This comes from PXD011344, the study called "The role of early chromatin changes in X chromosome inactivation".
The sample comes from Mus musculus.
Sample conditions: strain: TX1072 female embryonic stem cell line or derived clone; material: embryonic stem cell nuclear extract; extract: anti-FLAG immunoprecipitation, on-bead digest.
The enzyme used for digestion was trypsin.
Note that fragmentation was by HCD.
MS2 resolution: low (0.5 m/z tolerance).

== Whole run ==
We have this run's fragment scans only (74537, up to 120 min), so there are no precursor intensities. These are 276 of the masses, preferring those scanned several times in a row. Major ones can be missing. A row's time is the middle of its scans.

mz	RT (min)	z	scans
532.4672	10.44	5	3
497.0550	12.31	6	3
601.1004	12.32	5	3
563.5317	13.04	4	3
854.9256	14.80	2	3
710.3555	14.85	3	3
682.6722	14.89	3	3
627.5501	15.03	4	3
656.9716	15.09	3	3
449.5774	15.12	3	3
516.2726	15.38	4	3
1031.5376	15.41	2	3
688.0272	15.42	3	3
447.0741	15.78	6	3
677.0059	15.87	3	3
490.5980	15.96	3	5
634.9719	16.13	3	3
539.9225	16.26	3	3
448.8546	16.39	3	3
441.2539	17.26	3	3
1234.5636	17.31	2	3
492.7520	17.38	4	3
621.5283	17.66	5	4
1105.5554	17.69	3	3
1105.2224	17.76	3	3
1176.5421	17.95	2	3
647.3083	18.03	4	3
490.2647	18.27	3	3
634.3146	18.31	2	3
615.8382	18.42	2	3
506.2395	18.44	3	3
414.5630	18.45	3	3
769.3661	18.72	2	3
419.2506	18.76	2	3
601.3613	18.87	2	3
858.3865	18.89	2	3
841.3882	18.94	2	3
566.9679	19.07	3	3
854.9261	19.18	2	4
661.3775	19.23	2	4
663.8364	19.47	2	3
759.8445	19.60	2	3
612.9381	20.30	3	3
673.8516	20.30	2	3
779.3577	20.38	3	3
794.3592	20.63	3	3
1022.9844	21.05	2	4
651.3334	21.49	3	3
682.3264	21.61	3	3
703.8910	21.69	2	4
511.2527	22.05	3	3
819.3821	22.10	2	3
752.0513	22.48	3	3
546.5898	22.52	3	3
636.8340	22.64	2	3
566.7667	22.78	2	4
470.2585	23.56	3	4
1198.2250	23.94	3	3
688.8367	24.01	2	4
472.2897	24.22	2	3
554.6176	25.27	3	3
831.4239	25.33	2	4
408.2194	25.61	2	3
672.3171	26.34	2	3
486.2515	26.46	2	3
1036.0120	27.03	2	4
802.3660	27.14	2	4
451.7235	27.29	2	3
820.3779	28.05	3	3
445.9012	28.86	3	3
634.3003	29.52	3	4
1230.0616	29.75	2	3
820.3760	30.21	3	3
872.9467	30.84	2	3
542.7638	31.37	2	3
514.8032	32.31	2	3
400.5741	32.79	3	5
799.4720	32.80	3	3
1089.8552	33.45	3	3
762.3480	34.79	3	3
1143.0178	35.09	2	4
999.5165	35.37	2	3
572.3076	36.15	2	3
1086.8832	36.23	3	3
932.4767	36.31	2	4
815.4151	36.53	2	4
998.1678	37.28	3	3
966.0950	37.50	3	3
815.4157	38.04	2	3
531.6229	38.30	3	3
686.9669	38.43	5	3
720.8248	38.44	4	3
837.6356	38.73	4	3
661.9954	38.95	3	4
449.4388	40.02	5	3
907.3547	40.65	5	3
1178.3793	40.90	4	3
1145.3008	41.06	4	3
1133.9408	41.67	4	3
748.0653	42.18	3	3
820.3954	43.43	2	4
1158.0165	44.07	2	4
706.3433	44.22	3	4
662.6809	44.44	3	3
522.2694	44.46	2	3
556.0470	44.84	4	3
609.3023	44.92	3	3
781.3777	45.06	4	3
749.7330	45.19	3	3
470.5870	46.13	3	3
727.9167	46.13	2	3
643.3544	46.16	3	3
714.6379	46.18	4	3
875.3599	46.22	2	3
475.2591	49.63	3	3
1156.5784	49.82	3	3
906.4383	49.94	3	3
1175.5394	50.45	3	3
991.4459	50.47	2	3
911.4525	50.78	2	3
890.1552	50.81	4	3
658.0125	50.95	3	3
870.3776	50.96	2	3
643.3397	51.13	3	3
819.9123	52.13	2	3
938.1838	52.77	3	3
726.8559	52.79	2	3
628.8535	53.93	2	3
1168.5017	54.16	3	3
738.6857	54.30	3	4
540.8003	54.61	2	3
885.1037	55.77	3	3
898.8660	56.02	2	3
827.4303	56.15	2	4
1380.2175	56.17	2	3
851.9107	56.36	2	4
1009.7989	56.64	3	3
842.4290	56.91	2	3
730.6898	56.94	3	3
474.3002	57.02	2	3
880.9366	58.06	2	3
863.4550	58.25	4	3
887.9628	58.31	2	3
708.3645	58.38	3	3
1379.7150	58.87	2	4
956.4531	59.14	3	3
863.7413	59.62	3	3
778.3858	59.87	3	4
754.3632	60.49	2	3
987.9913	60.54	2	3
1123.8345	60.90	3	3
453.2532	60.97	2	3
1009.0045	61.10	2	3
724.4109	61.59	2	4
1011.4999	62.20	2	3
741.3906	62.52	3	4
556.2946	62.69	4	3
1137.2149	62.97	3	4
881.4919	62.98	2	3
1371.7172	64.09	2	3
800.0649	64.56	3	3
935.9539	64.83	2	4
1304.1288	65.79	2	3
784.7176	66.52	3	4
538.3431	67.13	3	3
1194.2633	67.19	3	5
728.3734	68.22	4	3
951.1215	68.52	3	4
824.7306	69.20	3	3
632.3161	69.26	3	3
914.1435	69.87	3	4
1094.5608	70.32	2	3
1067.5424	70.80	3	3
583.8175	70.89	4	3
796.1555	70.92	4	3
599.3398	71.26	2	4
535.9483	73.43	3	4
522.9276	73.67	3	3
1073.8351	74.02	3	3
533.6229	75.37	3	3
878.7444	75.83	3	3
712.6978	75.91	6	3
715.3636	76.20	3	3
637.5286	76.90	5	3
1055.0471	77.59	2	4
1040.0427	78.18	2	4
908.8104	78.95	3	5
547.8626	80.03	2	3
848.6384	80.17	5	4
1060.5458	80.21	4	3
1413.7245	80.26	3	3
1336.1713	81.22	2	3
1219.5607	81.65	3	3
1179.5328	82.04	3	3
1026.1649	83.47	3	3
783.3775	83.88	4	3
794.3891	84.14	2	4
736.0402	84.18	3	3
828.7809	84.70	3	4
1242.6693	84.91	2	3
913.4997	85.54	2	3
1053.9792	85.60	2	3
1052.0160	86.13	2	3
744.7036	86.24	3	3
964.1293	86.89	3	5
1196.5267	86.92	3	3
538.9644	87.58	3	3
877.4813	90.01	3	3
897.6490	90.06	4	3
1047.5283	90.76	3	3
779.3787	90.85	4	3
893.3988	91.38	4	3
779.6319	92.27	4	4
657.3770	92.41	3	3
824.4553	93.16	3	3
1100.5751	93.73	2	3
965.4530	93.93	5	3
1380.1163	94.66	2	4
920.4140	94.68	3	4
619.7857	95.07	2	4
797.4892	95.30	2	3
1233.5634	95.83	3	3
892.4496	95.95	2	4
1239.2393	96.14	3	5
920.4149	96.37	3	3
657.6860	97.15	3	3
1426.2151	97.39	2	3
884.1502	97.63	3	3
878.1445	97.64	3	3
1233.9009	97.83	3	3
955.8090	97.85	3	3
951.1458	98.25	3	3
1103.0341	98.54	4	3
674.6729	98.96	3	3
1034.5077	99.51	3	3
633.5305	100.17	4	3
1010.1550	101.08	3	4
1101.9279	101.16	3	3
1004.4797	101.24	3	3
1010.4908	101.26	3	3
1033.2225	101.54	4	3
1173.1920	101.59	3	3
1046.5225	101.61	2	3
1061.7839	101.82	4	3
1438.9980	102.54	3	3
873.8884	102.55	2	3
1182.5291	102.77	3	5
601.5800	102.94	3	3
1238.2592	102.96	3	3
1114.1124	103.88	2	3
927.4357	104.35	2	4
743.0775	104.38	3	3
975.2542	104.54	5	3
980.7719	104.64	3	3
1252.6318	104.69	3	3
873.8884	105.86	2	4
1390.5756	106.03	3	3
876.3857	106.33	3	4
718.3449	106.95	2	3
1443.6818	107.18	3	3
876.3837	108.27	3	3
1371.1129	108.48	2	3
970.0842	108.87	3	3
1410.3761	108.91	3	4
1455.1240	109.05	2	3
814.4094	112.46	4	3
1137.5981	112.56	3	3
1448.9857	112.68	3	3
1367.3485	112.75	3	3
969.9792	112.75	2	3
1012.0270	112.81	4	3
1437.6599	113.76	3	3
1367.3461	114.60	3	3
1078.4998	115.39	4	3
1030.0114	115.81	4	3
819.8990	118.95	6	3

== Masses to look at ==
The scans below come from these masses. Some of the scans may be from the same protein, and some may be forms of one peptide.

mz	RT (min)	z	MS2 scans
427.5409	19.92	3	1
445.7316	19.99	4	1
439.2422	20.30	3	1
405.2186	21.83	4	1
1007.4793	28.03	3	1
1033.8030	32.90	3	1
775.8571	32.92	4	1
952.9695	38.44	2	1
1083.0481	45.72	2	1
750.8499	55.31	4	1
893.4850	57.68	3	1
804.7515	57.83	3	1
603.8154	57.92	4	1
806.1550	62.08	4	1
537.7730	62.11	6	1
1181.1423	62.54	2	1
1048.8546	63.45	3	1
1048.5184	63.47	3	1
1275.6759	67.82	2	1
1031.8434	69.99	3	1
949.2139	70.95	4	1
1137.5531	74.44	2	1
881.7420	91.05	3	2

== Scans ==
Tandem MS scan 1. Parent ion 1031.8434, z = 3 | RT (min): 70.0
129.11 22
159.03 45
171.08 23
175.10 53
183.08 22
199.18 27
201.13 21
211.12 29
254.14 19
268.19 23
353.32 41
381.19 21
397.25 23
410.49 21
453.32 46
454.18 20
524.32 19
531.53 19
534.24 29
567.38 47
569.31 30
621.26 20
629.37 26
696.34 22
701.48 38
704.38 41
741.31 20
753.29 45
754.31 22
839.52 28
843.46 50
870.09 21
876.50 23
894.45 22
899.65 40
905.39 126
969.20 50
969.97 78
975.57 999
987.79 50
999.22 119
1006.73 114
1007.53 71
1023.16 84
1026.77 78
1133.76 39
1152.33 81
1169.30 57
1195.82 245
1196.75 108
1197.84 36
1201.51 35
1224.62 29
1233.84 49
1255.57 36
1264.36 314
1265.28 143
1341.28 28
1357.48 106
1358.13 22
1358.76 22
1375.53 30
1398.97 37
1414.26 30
Peak assignments: Imm-W (159.03); b2 (171.08); y1 (175.10); y3²⁺ (211.12); b3 (268.19); b4 (381.19); b5 (567.38); y12²⁺ (701.48); b6 (704.38); y16²⁺ (894.45); y24³⁺ (905.39); b18²⁺ (975.57); y27³⁺ (999.22); b19-H2O²⁺ (1023.16); y21²⁺ (1152.33); y22²⁺ (1195.82); y23²⁺ (1264.36); y24²⁺ (1357.48)
Top candidate: VAPLWHSSSEVLSLADRTLETEGHGMDR, 90%

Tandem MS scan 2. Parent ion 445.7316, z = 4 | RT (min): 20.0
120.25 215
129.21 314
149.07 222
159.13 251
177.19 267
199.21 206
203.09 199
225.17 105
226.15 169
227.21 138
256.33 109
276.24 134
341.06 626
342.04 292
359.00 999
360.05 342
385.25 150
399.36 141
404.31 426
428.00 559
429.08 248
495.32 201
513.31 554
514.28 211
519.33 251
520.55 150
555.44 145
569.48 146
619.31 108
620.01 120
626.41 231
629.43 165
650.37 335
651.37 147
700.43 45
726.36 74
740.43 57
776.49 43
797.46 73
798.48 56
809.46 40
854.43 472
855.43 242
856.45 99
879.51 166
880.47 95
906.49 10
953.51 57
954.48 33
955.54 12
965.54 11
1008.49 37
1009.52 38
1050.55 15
Peak assignments: Imm-F (120.25); y1-H2O (129.21); b2 (226.15); y6²⁺ (399.36); y3 (404.31); y7²⁺ (428.00); b5-H2O (495.32); b5 (513.31); b5+i (514.28); y4 (519.33); b6 (626.41); y5 (650.37); y5+i (651.37); b7 (740.43); y6 (797.46); b8-H2O (809.46); y7 (854.43); y7+i (855.43); y8 (953.51); y8+i (954.48); b10-H2O (965.54)
Top candidate: KPEGTINSVGFMDTRK, 99%

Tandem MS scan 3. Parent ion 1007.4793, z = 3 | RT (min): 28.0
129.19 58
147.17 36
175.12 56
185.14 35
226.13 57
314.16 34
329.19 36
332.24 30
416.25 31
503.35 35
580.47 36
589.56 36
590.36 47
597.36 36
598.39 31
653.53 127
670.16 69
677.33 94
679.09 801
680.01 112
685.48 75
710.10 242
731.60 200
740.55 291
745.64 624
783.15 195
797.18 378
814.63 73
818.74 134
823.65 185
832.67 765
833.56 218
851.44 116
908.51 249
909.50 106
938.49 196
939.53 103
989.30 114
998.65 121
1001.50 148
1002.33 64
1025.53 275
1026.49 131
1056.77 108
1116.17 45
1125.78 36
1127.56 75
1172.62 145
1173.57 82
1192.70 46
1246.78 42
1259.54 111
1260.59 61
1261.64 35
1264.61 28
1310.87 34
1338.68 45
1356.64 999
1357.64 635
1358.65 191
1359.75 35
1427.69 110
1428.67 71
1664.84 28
Peak assignments: a2 (147.17); y3 (329.19); y4 (416.25); y5 (503.35); b11²⁺ (589.56); y6 (590.36); y7 (677.33); y14²⁺ (679.09); b14-H2O²⁺ (731.60); b14²⁺ (740.55); b15²⁺ (797.18); b16-H2O²⁺ (823.65); b16²⁺ (832.67); y9 (851.44); b8 (908.51); b8+i (909.50); y10 (938.49); y10+i (939.53); b19-H2O²⁺ (989.30); prec-H2O³⁺ (1001.50); y11 (1025.53); y11+i (1026.49); y22²⁺ (1056.77); y23-H2O²⁺ (1116.17); y12 (1172.62); y12+i (1173.57); y13 (1259.54); y13+i (1260.59); b12 (1264.61); y26²⁺ (1310.87); y14-H2O (1338.68); y14 (1356.64); y14+i (1357.64); y15 (1427.69); y15+i (1428.67)
Top candidate: SSPKEELHPTASSQLAPSFSSSSSSSSGPR with an M+1 precursor, 45%; alternatively SSPKEELHPTASSQ(+0.98)LAPSFSSSSSSSSGPR, 35%; alternatively something else, 20%
A deamidated peptide is hard to tell from a heavier isotope of the unmodified one.

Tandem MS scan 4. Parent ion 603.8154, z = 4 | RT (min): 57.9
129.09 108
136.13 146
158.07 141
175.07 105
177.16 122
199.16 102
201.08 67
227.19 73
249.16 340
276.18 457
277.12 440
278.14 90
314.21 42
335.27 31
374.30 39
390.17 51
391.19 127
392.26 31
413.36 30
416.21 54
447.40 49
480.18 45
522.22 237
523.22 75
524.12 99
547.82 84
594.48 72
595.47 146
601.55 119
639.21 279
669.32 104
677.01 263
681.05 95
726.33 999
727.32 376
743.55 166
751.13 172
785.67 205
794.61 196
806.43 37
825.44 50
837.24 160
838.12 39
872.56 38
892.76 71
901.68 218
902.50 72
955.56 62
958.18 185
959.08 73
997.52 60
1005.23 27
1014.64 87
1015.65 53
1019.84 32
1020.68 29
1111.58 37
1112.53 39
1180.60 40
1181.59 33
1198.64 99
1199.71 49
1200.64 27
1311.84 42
Peak assignments: Imm-Y (136.13); y1-NH3 (158.07); y1 (175.07); a2 (249.16); y2 (276.18); y5²⁺ (335.27); b3 (390.17); y3 (391.19); y3+i (392.26); y7²⁺ (413.36); b4 (447.40); y4 (522.22); y4+i (523.22); y5 (669.32); y6 (726.33); y6+i (727.32); b13²⁺ (751.13); b14-H2O²⁺ (785.67); b14²⁺ (794.61); y7 (825.44)
Top candidate: YLIGWKKPEGTINSVGFMDTR, 99%

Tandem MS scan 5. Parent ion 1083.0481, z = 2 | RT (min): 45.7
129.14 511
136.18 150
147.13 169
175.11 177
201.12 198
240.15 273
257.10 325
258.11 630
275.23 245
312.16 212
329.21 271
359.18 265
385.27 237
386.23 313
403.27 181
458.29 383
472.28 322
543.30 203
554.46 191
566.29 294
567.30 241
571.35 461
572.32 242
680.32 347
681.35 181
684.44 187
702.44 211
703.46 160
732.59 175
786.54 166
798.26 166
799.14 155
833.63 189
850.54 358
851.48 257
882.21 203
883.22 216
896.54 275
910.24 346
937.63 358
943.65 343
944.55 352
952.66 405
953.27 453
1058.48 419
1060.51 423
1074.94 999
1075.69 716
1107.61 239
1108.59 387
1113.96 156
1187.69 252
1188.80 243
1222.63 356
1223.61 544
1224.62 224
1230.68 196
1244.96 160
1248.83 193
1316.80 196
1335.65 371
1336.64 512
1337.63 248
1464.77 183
Peak assignments: y1-H2O (129.14); Imm-Y (136.18); y1 (147.13); b2 (201.12); y2-H2O (257.10); y2 (275.23); b3-H2O (312.16); y3-H2O (385.27); y3-NH3 (386.23); y3 (403.27); b4 (458.29); a5 (543.30); y9²⁺ or b5-NH3 (554.46); y4 (566.29); b5 (571.35); y5 (680.32); y5+i (681.35); b6-H2O (684.44); b6 (702.44); y12²⁺ (732.59); y13²⁺ (798.26); y7 (850.54); b15²⁺ (882.21); b8 (943.65); b9 (1058.48); y9 (1107.61); b10 (1187.69); y10 (1222.63); y11 (1335.65)
Top candidate: VTEQLMKLDEQGLNYQQK, 99%

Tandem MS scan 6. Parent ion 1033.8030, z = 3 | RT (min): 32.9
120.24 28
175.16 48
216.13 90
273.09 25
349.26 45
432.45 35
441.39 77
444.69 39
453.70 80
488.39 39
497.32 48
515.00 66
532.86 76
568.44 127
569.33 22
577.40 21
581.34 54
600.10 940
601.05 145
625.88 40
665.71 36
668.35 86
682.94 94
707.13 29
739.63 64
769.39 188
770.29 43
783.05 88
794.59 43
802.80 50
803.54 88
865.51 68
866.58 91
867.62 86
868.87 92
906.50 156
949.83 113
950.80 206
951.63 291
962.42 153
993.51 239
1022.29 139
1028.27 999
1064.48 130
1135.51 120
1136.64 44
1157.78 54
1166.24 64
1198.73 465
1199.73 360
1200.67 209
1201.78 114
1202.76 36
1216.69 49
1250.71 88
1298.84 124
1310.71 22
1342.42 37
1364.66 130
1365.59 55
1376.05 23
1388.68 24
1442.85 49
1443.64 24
Peak assignments: Imm-F (120.24); y1 (175.16); b2 (216.13); b3 (273.09); y3 (349.26); y8²⁺ (453.70); y9²⁺ (497.32); y10²⁺ (532.86); y11²⁺ (568.44); y5 (581.34); y12²⁺ (625.88); y6 (668.35); y13²⁺ (682.94); y7 (769.39); y7+i (770.29); y15²⁺ (783.05); b17²⁺ (868.87); y8 (906.50); y18²⁺ (950.80); y28³⁺ (962.42); y9 (993.51); prec-H2O³⁺ (1028.27); y10 (1064.48); y11 (1135.51); y11+i (1136.64); b23²⁺ (1166.24); b24²⁺ (1216.69); y24²⁺ (1298.84); b26²⁺ (1310.71); y25²⁺ (1342.42); y13 (1364.66); y13+i (1365.59); b14 (1388.68); y28²⁺ (1442.85)
Top candidate: SQGGSSPLSRENSTFSINDAASHTSTMSSR, 99%

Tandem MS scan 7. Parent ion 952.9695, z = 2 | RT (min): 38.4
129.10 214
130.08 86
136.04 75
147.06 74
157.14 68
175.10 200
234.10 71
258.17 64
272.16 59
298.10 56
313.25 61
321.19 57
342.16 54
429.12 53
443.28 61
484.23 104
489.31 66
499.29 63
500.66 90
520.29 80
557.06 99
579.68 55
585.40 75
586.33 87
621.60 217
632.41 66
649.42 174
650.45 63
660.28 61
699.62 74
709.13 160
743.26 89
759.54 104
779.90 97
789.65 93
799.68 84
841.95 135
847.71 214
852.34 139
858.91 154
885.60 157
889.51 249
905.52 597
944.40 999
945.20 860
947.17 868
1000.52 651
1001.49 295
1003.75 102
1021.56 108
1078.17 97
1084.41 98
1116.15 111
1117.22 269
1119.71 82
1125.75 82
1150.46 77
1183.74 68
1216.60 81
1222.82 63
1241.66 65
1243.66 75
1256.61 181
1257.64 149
Peak assignments: a1 (129.10); Imm-Y (136.04); y1-H2O (157.14); y1 (175.10); y2-NH3 (321.19); b7²⁺ (443.28); y3-NH3 (484.23); b4 (520.29); b11²⁺ (621.60); b5-NH3 (632.41); b5 (649.42); b5+i (650.45); b7 (885.60); y7 (905.52); prec-H2O²⁺ (944.40); b8 (1000.52); b8+i (1001.49); y9 (1119.71); b11 (1241.66); y10 (1256.61); y10+i (1257.64)
Top candidate: RYTVEHVDLGAYYYR, 99%

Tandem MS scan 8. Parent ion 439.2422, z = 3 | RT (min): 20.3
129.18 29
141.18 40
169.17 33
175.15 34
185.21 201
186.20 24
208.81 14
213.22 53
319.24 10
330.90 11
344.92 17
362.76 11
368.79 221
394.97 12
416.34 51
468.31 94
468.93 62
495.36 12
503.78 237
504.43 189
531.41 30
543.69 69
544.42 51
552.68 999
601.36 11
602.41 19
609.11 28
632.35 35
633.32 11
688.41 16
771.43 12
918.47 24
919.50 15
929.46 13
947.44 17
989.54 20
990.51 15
Peak assignments: y1 (175.15); a2 (185.21); b2 (213.22); y10³⁺ (368.79); y4 (416.34); y8²⁺ (468.31); y9²⁺ (503.78); y10²⁺ (552.68); y11²⁺ (609.11); y6 (632.35); y6+i (633.32); y8-NH3 (918.47); y8-NH3+i (919.50); y9-NH3 (989.54); y9-NH3+i (990.51)
Top candidate: VLPAFRESPSGR, 99%

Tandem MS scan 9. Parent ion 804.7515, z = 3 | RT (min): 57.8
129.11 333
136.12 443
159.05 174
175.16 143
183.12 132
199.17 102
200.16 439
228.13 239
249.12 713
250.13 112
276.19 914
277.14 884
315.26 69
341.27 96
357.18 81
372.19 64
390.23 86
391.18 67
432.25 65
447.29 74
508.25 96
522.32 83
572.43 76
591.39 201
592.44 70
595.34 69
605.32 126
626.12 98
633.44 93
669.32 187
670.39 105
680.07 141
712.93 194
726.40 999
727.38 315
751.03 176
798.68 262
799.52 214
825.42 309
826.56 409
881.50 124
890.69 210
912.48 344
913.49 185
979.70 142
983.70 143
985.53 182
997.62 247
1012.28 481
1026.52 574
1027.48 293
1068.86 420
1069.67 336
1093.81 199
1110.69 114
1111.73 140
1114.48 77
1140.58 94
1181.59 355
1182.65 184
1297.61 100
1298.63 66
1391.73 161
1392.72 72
The same neutral mass as scan 4, in a different charge state and at about the same time. Shared peaks include scan 4's b4, b13²⁺, y1, y2, y4, y5, y6 and y7.
Peak assignments: Imm-Y (136.12); Imm-W (159.05); y1 (175.16); a2 (249.12); y2 (276.19); b3-H2O (372.19); b3 (390.23); b4 (447.29); y4 (522.32); b5 (633.44); y5 (669.32); y5+i (670.39); y6 (726.40); y6+i (727.38); b13²⁺ (751.03); y7 (825.42); y15²⁺ (826.56); y16-H2O²⁺ (881.50); y16²⁺ (890.69); y8 (912.48); y8+i (913.49); y17²⁺ (983.70); y18²⁺ (1012.28); y9 (1026.52); y9+i (1027.48); y19²⁺ (1068.86); b20-H2O²⁺ (1110.69); y12 (1297.61); y12+i (1298.63)
Top candidate: YLIGWKKPEGTINSVGFMDTR, 99%

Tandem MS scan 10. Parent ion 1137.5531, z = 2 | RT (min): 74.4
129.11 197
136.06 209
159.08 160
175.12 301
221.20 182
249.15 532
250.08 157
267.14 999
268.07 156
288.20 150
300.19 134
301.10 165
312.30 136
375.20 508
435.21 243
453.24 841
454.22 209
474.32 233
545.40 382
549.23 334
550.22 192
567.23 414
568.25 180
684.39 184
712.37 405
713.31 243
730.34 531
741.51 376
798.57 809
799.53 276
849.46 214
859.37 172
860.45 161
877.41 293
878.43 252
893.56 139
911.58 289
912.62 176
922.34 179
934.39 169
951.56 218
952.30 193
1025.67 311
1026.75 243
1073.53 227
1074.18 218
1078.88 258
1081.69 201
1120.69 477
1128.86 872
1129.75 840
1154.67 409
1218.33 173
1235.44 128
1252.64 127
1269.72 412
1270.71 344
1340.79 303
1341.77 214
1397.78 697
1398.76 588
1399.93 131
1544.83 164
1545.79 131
Peak assignments: Imm-Y (136.06); Imm-W (159.08); y1 (175.12); b2-H2O (249.15); b2 (267.14); y2 (288.20); y3 (375.20); b3-H2O (435.21); b3 (453.24); b3+i (454.22); y4 (474.32); y5 (545.40); b4-H2O (549.23); b4 (567.23); b4+i (568.25); b5-H2O (712.37); b5 (730.34); y7 (741.51); y8 (798.57); y8+i (799.53); a6 (849.46); b6-H2O (859.37); b6 (877.41); y9-H2O (893.56); y9 (911.58); y9+i (912.62); b7 (934.39); y10 (1025.67); y10+i (1026.75); prec-H2O²⁺ (1128.86); y11 (1154.67); y12-NH3 (1252.64); y12 (1269.72); y12+i (1270.71); y13 (1340.79); y13+i (1341.77); y14 (1397.78); y14+i (1398.76); y15 (1544.83); y15+i (1545.79)
Top candidate: EHWNYFGADENLGPVAVSIR, 99%

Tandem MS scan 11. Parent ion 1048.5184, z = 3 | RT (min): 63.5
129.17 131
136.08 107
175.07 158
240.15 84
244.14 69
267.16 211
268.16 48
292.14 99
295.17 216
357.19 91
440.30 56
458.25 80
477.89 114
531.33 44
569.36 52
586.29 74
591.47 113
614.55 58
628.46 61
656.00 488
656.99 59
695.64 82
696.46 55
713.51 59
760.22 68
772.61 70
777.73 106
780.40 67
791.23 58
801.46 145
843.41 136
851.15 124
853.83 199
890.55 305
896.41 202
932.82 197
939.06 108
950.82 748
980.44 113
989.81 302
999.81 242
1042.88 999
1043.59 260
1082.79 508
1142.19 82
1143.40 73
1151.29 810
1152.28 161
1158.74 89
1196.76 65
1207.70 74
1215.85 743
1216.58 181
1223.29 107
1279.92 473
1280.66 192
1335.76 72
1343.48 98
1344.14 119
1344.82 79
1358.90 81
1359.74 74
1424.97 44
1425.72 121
Peak assignments: Imm-Y (136.08); y1 (175.07); a2 (267.16); b2 (295.17); b3-H2O (440.30); b3 (458.25); y9²⁺ (477.89); y4 (531.33); b4-NH3 (569.36); b4 (586.29); y11²⁺ (591.47); y12²⁺ (656.00); y13²⁺ (713.51); y15²⁺ (777.73); b6 (843.41); y16²⁺ or b13-H2O²⁺ (851.15); y22³⁺ (853.83); y23³⁺ (896.41); y17²⁺ (932.82); y24³⁺ (950.82); b7 (980.44); y18²⁺ (989.81); y25³⁺ (999.81); prec-H2O³⁺ (1042.88); y19²⁺ (1082.79); y20-H2O²⁺ (1142.19); y20²⁺ (1151.29); y21²⁺ (1215.85); y22²⁺ (1279.92); b9 (1280.66); y23²⁺ (1344.14); y13 or b10-H2O (1425.72)
Top candidate: FFYQKEHWNYFGADENLGPVAVSIRR, 99%

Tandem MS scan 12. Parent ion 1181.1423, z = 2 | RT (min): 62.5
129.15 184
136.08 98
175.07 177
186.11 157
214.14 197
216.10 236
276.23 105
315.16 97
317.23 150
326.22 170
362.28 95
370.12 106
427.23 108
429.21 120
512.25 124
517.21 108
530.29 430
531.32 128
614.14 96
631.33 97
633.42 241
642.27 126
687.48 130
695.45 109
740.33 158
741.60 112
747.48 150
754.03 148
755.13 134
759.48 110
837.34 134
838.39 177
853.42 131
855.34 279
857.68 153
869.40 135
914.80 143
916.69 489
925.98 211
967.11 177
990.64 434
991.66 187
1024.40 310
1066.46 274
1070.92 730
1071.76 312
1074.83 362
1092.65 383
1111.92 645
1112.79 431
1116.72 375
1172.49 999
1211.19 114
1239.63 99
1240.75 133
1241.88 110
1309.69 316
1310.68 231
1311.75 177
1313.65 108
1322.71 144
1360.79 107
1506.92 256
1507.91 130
Peak assignments: y1-H2O (129.15); a2 (186.11); b2 (214.14); b3 (315.16); y3 (362.28); b4 (429.21); b5-H2O (512.25); b5 (530.29); b5+i (531.32); y6 (633.42); b7 (740.33); y14²⁺ (754.03); b8-H2O (837.34); b8-NH3 (838.39); b8 (855.34); y17²⁺ (916.69); y18²⁺ (967.11); y9 (990.64); y9+i (991.66); y19²⁺ (1024.40); y20²⁺ (1074.83); prec-H2O²⁺ (1172.49); y12 (1322.71); y14 (1506.92); y14+i (1507.91)
Top candidate: NVTNTPIDPSGKFPFISLASKK, 90%

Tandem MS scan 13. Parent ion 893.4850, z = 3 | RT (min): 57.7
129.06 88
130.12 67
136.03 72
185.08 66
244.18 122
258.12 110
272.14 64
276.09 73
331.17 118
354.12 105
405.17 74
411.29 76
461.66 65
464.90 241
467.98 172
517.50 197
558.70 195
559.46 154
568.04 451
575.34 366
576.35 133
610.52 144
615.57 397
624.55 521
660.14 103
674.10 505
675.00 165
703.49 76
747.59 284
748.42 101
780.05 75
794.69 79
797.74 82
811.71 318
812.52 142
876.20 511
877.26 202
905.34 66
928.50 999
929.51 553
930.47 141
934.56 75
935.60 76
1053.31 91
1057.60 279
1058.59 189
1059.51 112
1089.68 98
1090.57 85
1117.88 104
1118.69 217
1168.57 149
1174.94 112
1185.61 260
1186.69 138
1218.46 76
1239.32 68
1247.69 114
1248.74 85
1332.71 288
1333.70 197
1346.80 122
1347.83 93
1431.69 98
Peak assignments: y1-H2O (129.06); y2 (244.18); y3 (331.17); b3-NH3 (405.17); b7²⁺ (411.29); y9²⁺ (464.90); b8²⁺ (467.98); b9²⁺ (517.50); b10²⁺ (568.04); y5 (575.34); y5+i (576.35); b11-H2O²⁺ (615.57); b11²⁺ (624.55); b12²⁺ (674.10); y6 (703.49); b13²⁺ (747.59); b14²⁺ (811.71); b15²⁺ (876.20); y9 (928.50); b8 (934.56); y10 (1057.60); y10+i (1058.59); y11-NH3 (1168.57); b21²⁺ (1174.94); y11 (1185.61); y11+i (1186.69); b22²⁺ (1218.46); b11 (1247.69); b11+i (1248.74); y12 (1332.71); y12+i (1333.70); b12 (1346.80); b12+i (1347.83); y13 (1431.69)
Top candidate: KRHIGNDIVTIVFQEPGAQPFSPK, 99%

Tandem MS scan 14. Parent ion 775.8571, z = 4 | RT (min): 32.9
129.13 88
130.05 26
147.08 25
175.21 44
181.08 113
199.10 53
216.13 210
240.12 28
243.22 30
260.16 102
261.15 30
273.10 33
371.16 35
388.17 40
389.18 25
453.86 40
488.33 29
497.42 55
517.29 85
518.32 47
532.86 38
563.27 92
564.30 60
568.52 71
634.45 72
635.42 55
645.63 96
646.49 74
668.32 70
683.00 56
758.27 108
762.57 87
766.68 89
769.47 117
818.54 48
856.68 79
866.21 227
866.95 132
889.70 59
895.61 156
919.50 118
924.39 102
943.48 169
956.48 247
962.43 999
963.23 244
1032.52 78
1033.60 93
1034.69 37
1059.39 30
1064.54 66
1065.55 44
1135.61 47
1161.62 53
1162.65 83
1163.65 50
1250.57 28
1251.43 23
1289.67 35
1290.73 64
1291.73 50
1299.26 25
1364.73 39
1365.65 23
Peak assignments: b2-NH3 (199.10); b2 (216.13); b3 (273.10); y8²⁺ (453.86); y9²⁺ (497.42); y10²⁺ (532.86); y5-H2O (563.27); y6 (668.32); y13²⁺ (683.00); y7 (769.47); y16²⁺ (856.68); y24³⁺ (866.21); y26³⁺ (924.39); y27³⁺ (943.48); y28³⁺ (962.43); y10 (1064.54); y10+i (1065.55); y11 (1135.61); y12 (1250.57); y12+i (1251.43); y13 (1364.73); y13+i (1365.65)
Top candidate: SQGGSSPLSRENSTFSINDAASHTSTMSSR with an M+1 precursor, 95%

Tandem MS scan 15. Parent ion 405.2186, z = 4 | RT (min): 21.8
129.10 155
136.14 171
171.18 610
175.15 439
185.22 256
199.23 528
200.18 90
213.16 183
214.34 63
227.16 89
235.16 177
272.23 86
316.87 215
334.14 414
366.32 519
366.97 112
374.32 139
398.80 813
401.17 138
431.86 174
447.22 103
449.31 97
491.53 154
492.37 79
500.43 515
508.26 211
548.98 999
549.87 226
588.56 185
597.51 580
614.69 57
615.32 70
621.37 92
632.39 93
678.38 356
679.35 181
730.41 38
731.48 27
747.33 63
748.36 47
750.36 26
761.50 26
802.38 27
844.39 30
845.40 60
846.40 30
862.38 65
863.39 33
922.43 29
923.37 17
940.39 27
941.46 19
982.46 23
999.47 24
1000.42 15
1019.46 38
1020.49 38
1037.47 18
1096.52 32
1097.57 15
Peak assignments: a2 (171.18); y1 (175.15); b2 (199.23); b4²⁺ (213.16); y5²⁺ (316.87); y8³⁺ (334.14); y9³⁺ (366.32); y6²⁺ (374.32); y10³⁺ (398.80); y7²⁺ (431.86); y8²⁺ (500.43); y9²⁺ (548.98); y10-H2O²⁺ (588.56); y10²⁺ (597.51); y5-NH3 (615.32); y5 (632.39); y6-NH3 (730.41); y6 (747.33); y7-H2O (844.39); y7-NH3 (845.40); y7-NH3+i (846.40); y7 (862.38); y7+i (863.39); y8-NH3 (982.46); y8 (999.47); y8+i (1000.42); y9 (1096.52); y9+i (1097.57)
Top candidate: VVIIPPHDDCTPRR, 99%

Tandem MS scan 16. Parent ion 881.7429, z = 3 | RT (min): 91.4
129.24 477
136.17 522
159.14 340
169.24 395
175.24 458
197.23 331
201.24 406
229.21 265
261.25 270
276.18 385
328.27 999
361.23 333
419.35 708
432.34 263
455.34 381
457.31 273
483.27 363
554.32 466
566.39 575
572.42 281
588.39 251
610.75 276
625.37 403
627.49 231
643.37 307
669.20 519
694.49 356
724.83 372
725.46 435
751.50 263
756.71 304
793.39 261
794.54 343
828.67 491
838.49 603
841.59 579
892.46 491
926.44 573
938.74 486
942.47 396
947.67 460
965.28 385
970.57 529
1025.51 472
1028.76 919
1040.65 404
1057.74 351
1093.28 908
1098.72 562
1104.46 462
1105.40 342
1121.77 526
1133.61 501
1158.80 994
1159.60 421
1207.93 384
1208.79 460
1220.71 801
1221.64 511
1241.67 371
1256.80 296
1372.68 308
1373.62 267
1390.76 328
Peak assignments: Imm-Y (136.17); y1 (175.24); a2 (201.24); b2 (229.21); b3 (328.27); y3 (419.35); y4 (566.39); b5 (588.39); y9²⁺ (610.75); b10²⁺ (627.49); y5 (694.49); b6 or y12-H2O²⁺ (751.50); y20³⁺ (838.49); y6 (841.59); y7 (970.57); y16²⁺ (1028.76); y17²⁺ (1093.28); y8 (1133.61); y18²⁺ (1158.80); y9 (1220.71); y9+i (1221.64); y20²⁺ (1256.80); y11 (1390.76)
Top candidate: MPVMEYQMNEGISYEFKFPFR, 99%

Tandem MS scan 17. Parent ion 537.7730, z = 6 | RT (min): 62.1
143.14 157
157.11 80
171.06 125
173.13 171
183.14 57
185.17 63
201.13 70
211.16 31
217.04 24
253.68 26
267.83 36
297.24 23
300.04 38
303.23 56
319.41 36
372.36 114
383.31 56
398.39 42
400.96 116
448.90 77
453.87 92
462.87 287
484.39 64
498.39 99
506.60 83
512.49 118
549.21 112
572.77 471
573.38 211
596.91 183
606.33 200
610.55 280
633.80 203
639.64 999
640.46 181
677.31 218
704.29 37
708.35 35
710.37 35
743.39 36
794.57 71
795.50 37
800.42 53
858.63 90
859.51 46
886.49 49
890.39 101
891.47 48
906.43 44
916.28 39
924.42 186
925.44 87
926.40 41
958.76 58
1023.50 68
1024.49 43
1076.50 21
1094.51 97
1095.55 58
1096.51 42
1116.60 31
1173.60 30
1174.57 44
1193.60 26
Compared with scan 1, the neutral mass is about 128.09 Da heavier. The peaks in common include that scan's b2 and b6. Shifted by that mass, divided by the ion's charge: scan 1's y1 to 303.23 (y2 here), y16²⁺ to 958.76 (y17²⁺ here).
Peak assignments: a2 (143.14); b2 (171.06); y2 (303.23); y6²⁺ (372.36); y7²⁺ (400.96); y4 (549.21); y15³⁺ (572.77); y5 (606.33); y16³⁺ (610.55); y17³⁺ (639.64); y18³⁺ (677.31); b6 (704.29); y6 (743.39); y7 (800.42); y15²⁺ (858.63); y17²⁺ (958.76); b10-H2O (1076.50); b10 (1094.51); b10+i (1095.55); b11 (1193.60)
Top candidate: VAPLWHSSSEVLSLADRTLETEGHGMDRK, 99%

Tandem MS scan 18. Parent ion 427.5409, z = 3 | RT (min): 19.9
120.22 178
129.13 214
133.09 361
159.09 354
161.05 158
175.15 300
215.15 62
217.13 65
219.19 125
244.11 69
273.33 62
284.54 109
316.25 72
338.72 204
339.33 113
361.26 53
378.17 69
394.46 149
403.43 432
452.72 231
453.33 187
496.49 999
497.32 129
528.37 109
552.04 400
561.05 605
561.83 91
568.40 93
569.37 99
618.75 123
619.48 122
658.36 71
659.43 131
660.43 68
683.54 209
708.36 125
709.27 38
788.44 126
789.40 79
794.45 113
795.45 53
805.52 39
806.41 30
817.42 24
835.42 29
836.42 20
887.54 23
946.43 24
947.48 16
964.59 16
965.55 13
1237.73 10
Peak assignments: a2 (133.09); b2 (161.05); y1 (175.15); y4²⁺ (273.33); y5²⁺ (338.72); y6-H2O²⁺ (394.46); y6²⁺ (403.43); y7²⁺ (452.72); y8²⁺ (496.49); y4-NH3 (528.37); y9-H2O²⁺ (552.04); y9²⁺ (561.05); y5-H2O (658.36); y5-NH3 (659.43); y5-NH3+i (660.43); y6-NH3 (788.44); y6-NH3+i (789.40); y6 (805.52); y7-NH3 (887.54)
Top candidate: GCESVEMTLRR, 99%

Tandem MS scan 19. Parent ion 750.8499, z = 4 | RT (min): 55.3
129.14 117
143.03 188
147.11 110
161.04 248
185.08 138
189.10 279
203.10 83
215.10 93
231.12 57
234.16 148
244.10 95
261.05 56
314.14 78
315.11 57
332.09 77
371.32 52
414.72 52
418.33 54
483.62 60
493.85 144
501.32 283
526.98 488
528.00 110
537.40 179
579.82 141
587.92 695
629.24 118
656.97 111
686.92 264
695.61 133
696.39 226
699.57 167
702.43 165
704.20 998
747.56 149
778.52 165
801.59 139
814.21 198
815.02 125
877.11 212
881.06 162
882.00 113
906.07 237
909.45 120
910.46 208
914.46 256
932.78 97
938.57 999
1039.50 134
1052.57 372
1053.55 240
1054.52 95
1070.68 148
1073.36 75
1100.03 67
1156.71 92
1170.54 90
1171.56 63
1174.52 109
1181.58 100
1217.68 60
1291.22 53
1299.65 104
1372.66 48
Peak assignments: y1-H2O (129.14); y1 (147.11); a2 (161.04); b2 (189.10); y2 (234.16); y5 (501.32); y10²⁺ (526.98); b10²⁺ (587.92); y12²⁺ (656.97); y14²⁺ (778.52); y15²⁺ (814.21); y23³⁺ (877.11); y24³⁺ (906.07); b16²⁺ (910.46); y25³⁺ or y9-NH3 (938.57); y10 (1052.57); y10+i (1053.55); y20-H2O²⁺ (1070.68); b10 (1174.52); y11 (1181.58)
Top candidate: STPSWQRSEDSLADQMEPTCHLPAVSK, 99%

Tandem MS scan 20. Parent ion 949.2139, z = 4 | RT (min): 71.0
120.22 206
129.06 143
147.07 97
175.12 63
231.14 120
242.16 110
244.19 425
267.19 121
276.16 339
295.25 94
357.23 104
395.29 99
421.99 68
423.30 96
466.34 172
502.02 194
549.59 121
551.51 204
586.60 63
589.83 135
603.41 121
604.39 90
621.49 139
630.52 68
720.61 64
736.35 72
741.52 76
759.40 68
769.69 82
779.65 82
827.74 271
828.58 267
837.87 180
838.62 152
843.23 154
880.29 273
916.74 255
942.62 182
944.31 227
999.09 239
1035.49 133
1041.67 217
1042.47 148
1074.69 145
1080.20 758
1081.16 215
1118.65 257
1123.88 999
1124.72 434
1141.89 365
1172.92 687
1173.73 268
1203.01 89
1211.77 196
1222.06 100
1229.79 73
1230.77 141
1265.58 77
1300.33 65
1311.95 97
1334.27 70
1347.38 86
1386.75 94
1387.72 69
Peak assignments: Imm-F (120.22); a1 or y1-H2O (129.06); y1 (147.07); y4²⁺ (231.14); b8²⁺ (395.29); b10²⁺ (466.34); b11²⁺ (502.02); b12²⁺ (551.51); y11²⁺ (589.83); a6 (603.41); b14²⁺ (630.52); b16²⁺ (736.35); y20²⁺ (1041.67); y22²⁺ (1118.65); y36³⁺ (1141.89); y24²⁺ (1211.77); b26²⁺ (1222.06); y12 (1265.58); y26²⁺ (1311.95); y27²⁺ (1347.38)
Top candidate: RNTTTGASAAAVASLVSGPLSHSASFSSPMGSTEDLNSK, 90%

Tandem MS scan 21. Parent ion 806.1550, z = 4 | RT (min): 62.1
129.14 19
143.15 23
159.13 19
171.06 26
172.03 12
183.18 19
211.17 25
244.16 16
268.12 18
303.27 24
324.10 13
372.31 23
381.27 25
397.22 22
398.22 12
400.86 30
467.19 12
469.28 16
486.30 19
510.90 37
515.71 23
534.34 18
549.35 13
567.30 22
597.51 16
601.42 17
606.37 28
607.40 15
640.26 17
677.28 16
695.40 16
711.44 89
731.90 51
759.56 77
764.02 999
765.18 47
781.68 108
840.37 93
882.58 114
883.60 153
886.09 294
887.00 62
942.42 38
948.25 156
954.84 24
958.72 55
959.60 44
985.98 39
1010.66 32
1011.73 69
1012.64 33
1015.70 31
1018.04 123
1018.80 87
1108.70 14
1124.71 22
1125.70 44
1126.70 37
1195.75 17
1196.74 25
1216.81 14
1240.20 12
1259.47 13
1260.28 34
Same neutral mass as scan 17, in a different charge state and at about the same time. Recurring here: that scan's b2, y2, y5, y6²⁺, y7²⁺ and y17²⁺.
Peak assignments: a2 (143.15); b2 (171.06); y2 (303.27); y6²⁺ (372.31); b4 (381.27); y7²⁺ (400.86); y9²⁺ (515.71); b5 (567.30); y5 (606.37); y23³⁺ (840.37); y24³⁺ or b25-H2O³⁺ (886.09); y25³⁺ (948.25); y17²⁺ (958.72); y27³⁺ (1018.04)
Top candidate: VAPLWHSSSEVLSLADRTLETEGHGMDRK, 99%

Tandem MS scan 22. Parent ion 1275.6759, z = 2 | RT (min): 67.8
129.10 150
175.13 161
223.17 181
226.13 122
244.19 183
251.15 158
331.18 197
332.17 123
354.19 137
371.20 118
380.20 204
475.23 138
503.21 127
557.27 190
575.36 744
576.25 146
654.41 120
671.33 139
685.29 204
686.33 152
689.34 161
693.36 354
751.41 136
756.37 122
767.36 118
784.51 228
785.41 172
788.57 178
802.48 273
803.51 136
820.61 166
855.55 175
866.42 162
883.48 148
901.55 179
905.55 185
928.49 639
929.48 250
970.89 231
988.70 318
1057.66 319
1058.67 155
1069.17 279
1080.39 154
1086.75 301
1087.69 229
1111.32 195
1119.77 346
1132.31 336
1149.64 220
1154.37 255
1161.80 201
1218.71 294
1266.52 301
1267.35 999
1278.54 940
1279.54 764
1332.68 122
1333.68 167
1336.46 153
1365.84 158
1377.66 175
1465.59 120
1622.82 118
Relative to scan 13, this peptide measures about 128.10 Da lighter. Recurring here: that scan's y2, y3, y5, y9, y10 and y12. Shifted by that mass: that scan's b11 to 1119.77 (b10 here), b12 to 1218.71 (b11 here).
Peak assignments: a1 or y1-H2O (129.10); y2-H2O (226.13); y2 (244.19); y3 (331.18); y5-H2O (557.27); y5 (575.36); y5+i (576.25); y6-H2O (685.29); b6 (693.36); y7-H2O (756.37); b7-H2O (788.57); b8 (905.55); y9 (928.49); y9+i (929.48); b18²⁺ or b9-H2O (988.70); y10 (1057.66); y10+i (1058.67); b10 (1119.77); b11 (1218.71); prec-H2O²⁺ (1266.52); y12 (1332.68); b12 (1365.84); b14 (1622.82)
Top candidate: RHIGNDIVTIVFQEPGAQPFSPK, 90%

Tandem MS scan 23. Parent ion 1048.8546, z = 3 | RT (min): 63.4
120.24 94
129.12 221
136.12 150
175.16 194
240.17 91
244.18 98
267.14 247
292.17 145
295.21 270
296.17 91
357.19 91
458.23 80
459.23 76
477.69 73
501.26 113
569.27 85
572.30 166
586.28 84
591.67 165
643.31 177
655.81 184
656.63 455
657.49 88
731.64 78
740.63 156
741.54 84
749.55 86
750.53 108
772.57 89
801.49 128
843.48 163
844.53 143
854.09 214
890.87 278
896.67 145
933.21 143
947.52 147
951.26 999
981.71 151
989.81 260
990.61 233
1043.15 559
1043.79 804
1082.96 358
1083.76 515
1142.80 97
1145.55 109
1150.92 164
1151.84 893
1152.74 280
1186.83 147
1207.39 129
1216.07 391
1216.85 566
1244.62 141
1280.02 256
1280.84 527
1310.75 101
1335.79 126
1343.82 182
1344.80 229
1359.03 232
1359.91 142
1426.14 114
Peak assignments: Imm-F (120.24); Imm-Y (136.12); y1 (175.16); a2 (267.14); b2 (295.21); b3 (458.23); y9²⁺ (477.69); b4-NH3 (569.27); b4 (586.28); y11²⁺ (591.67); b6 (843.48); y18²⁺ (989.81); y19²⁺ (1082.96); y21²⁺ (1216.07); y22²⁺ (1280.02); b9 (1280.84); y12 (1310.75); y23²⁺ (1343.82)
Top candidate: FFYQKEHWNYFGADENLGPVAVSIRR with an M+1 precursor, 60%; alternatively FFYQKEHWNYFGADEN(+0.98)LGPVAVSIRR, 25%; alternatively something else, 15%

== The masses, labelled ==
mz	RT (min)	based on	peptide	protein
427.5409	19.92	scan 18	GCESVEMTLRR	Sipa1l1
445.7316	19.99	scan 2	KPEGTINSVGFMDTRK	Sipa1l1
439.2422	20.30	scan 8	VLPAFRESPSGR	Sipa1l1
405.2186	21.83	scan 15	VVIIPPHDDCTPRR	Sipa1l1
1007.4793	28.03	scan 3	SSPKEELHPTASSQLAPSFSSSSSSSSGPR with an M+1 precursor (uncertain)	Sipa1l1
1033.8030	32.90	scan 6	SQGGSSPLSRENSTFSINDAASHTSTMSSR	Sipa1l1
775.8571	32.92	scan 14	SQGGSSPLSRENSTFSINDAASHTSTMSSR with an M+1 precursor	Sipa1l1
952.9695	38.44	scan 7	RYTVEHVDLGAYYYR	Sipa1l1
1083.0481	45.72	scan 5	VTEQLMKLDEQGLNYQQK	Sipa1l1
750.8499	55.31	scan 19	STPSWQRSEDSLADQMEPTCHLPAVSK	Sipa1l1
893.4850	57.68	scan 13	KRHIGNDIVTIVFQEPGAQPFSPK	Sipa1l1
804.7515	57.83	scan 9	YLIGWKKPEGTINSVGFMDTR	Sipa1l1
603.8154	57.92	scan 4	YLIGWKKPEGTINSVGFMDTR	Sipa1l1
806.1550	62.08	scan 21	VAPLWHSSSEVLSLADRTLETEGHGMDRK	Sipa1l1
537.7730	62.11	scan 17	VAPLWHSSSEVLSLADRTLETEGHGMDRK	Sipa1l1
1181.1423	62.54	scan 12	NVTNTPIDPSGKFPFISLASKK	Sipa1l1
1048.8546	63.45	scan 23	FFYQKEHWNYFGADENLGPVAVSIRR with an M+1 precursor (uncertain)	Sipa1l1, if the peptide is right
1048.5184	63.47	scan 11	FFYQKEHWNYFGADENLGPVAVSIRR	Sipa1l1
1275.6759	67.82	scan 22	RHIGNDIVTIVFQEPGAQPFSPK	Sipa1l1
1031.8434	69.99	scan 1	VAPLWHSSSEVLSLADRTLETEGHGMDR	Sipa1l1
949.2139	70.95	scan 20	RNTTTGASAAAVASLVSGPLSHSASFSSPMGSTEDLNSK	Sipa1l1
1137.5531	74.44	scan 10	EHWNYFGADENLGPVAVSIR	Sipa1l1
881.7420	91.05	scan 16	MPVMEYQMNEGISYEFKFPFR	Sipa1l1

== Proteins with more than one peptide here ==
- Scans 1, 2, 3, 4, 5, 6, 7, 8, 9, 10, 11, 12, 13, 14, 15, 16, 17, 18, 19, 20, 21 and 22: 19 peptides of Signal-induced proliferation-associated 1-like protein 1 (Sipa1l1, Q8C0T5). These scans cover residues 357-395, 479-493, 495-520, 595-612, 703-726, 820-841, 948-958, 1022-1035, 1043-1063, 1200-1238, 1338-1366, 1379-1408, 1421-1450 and 1462-1483 of its 1782 residues. Scan 23 may belong here too.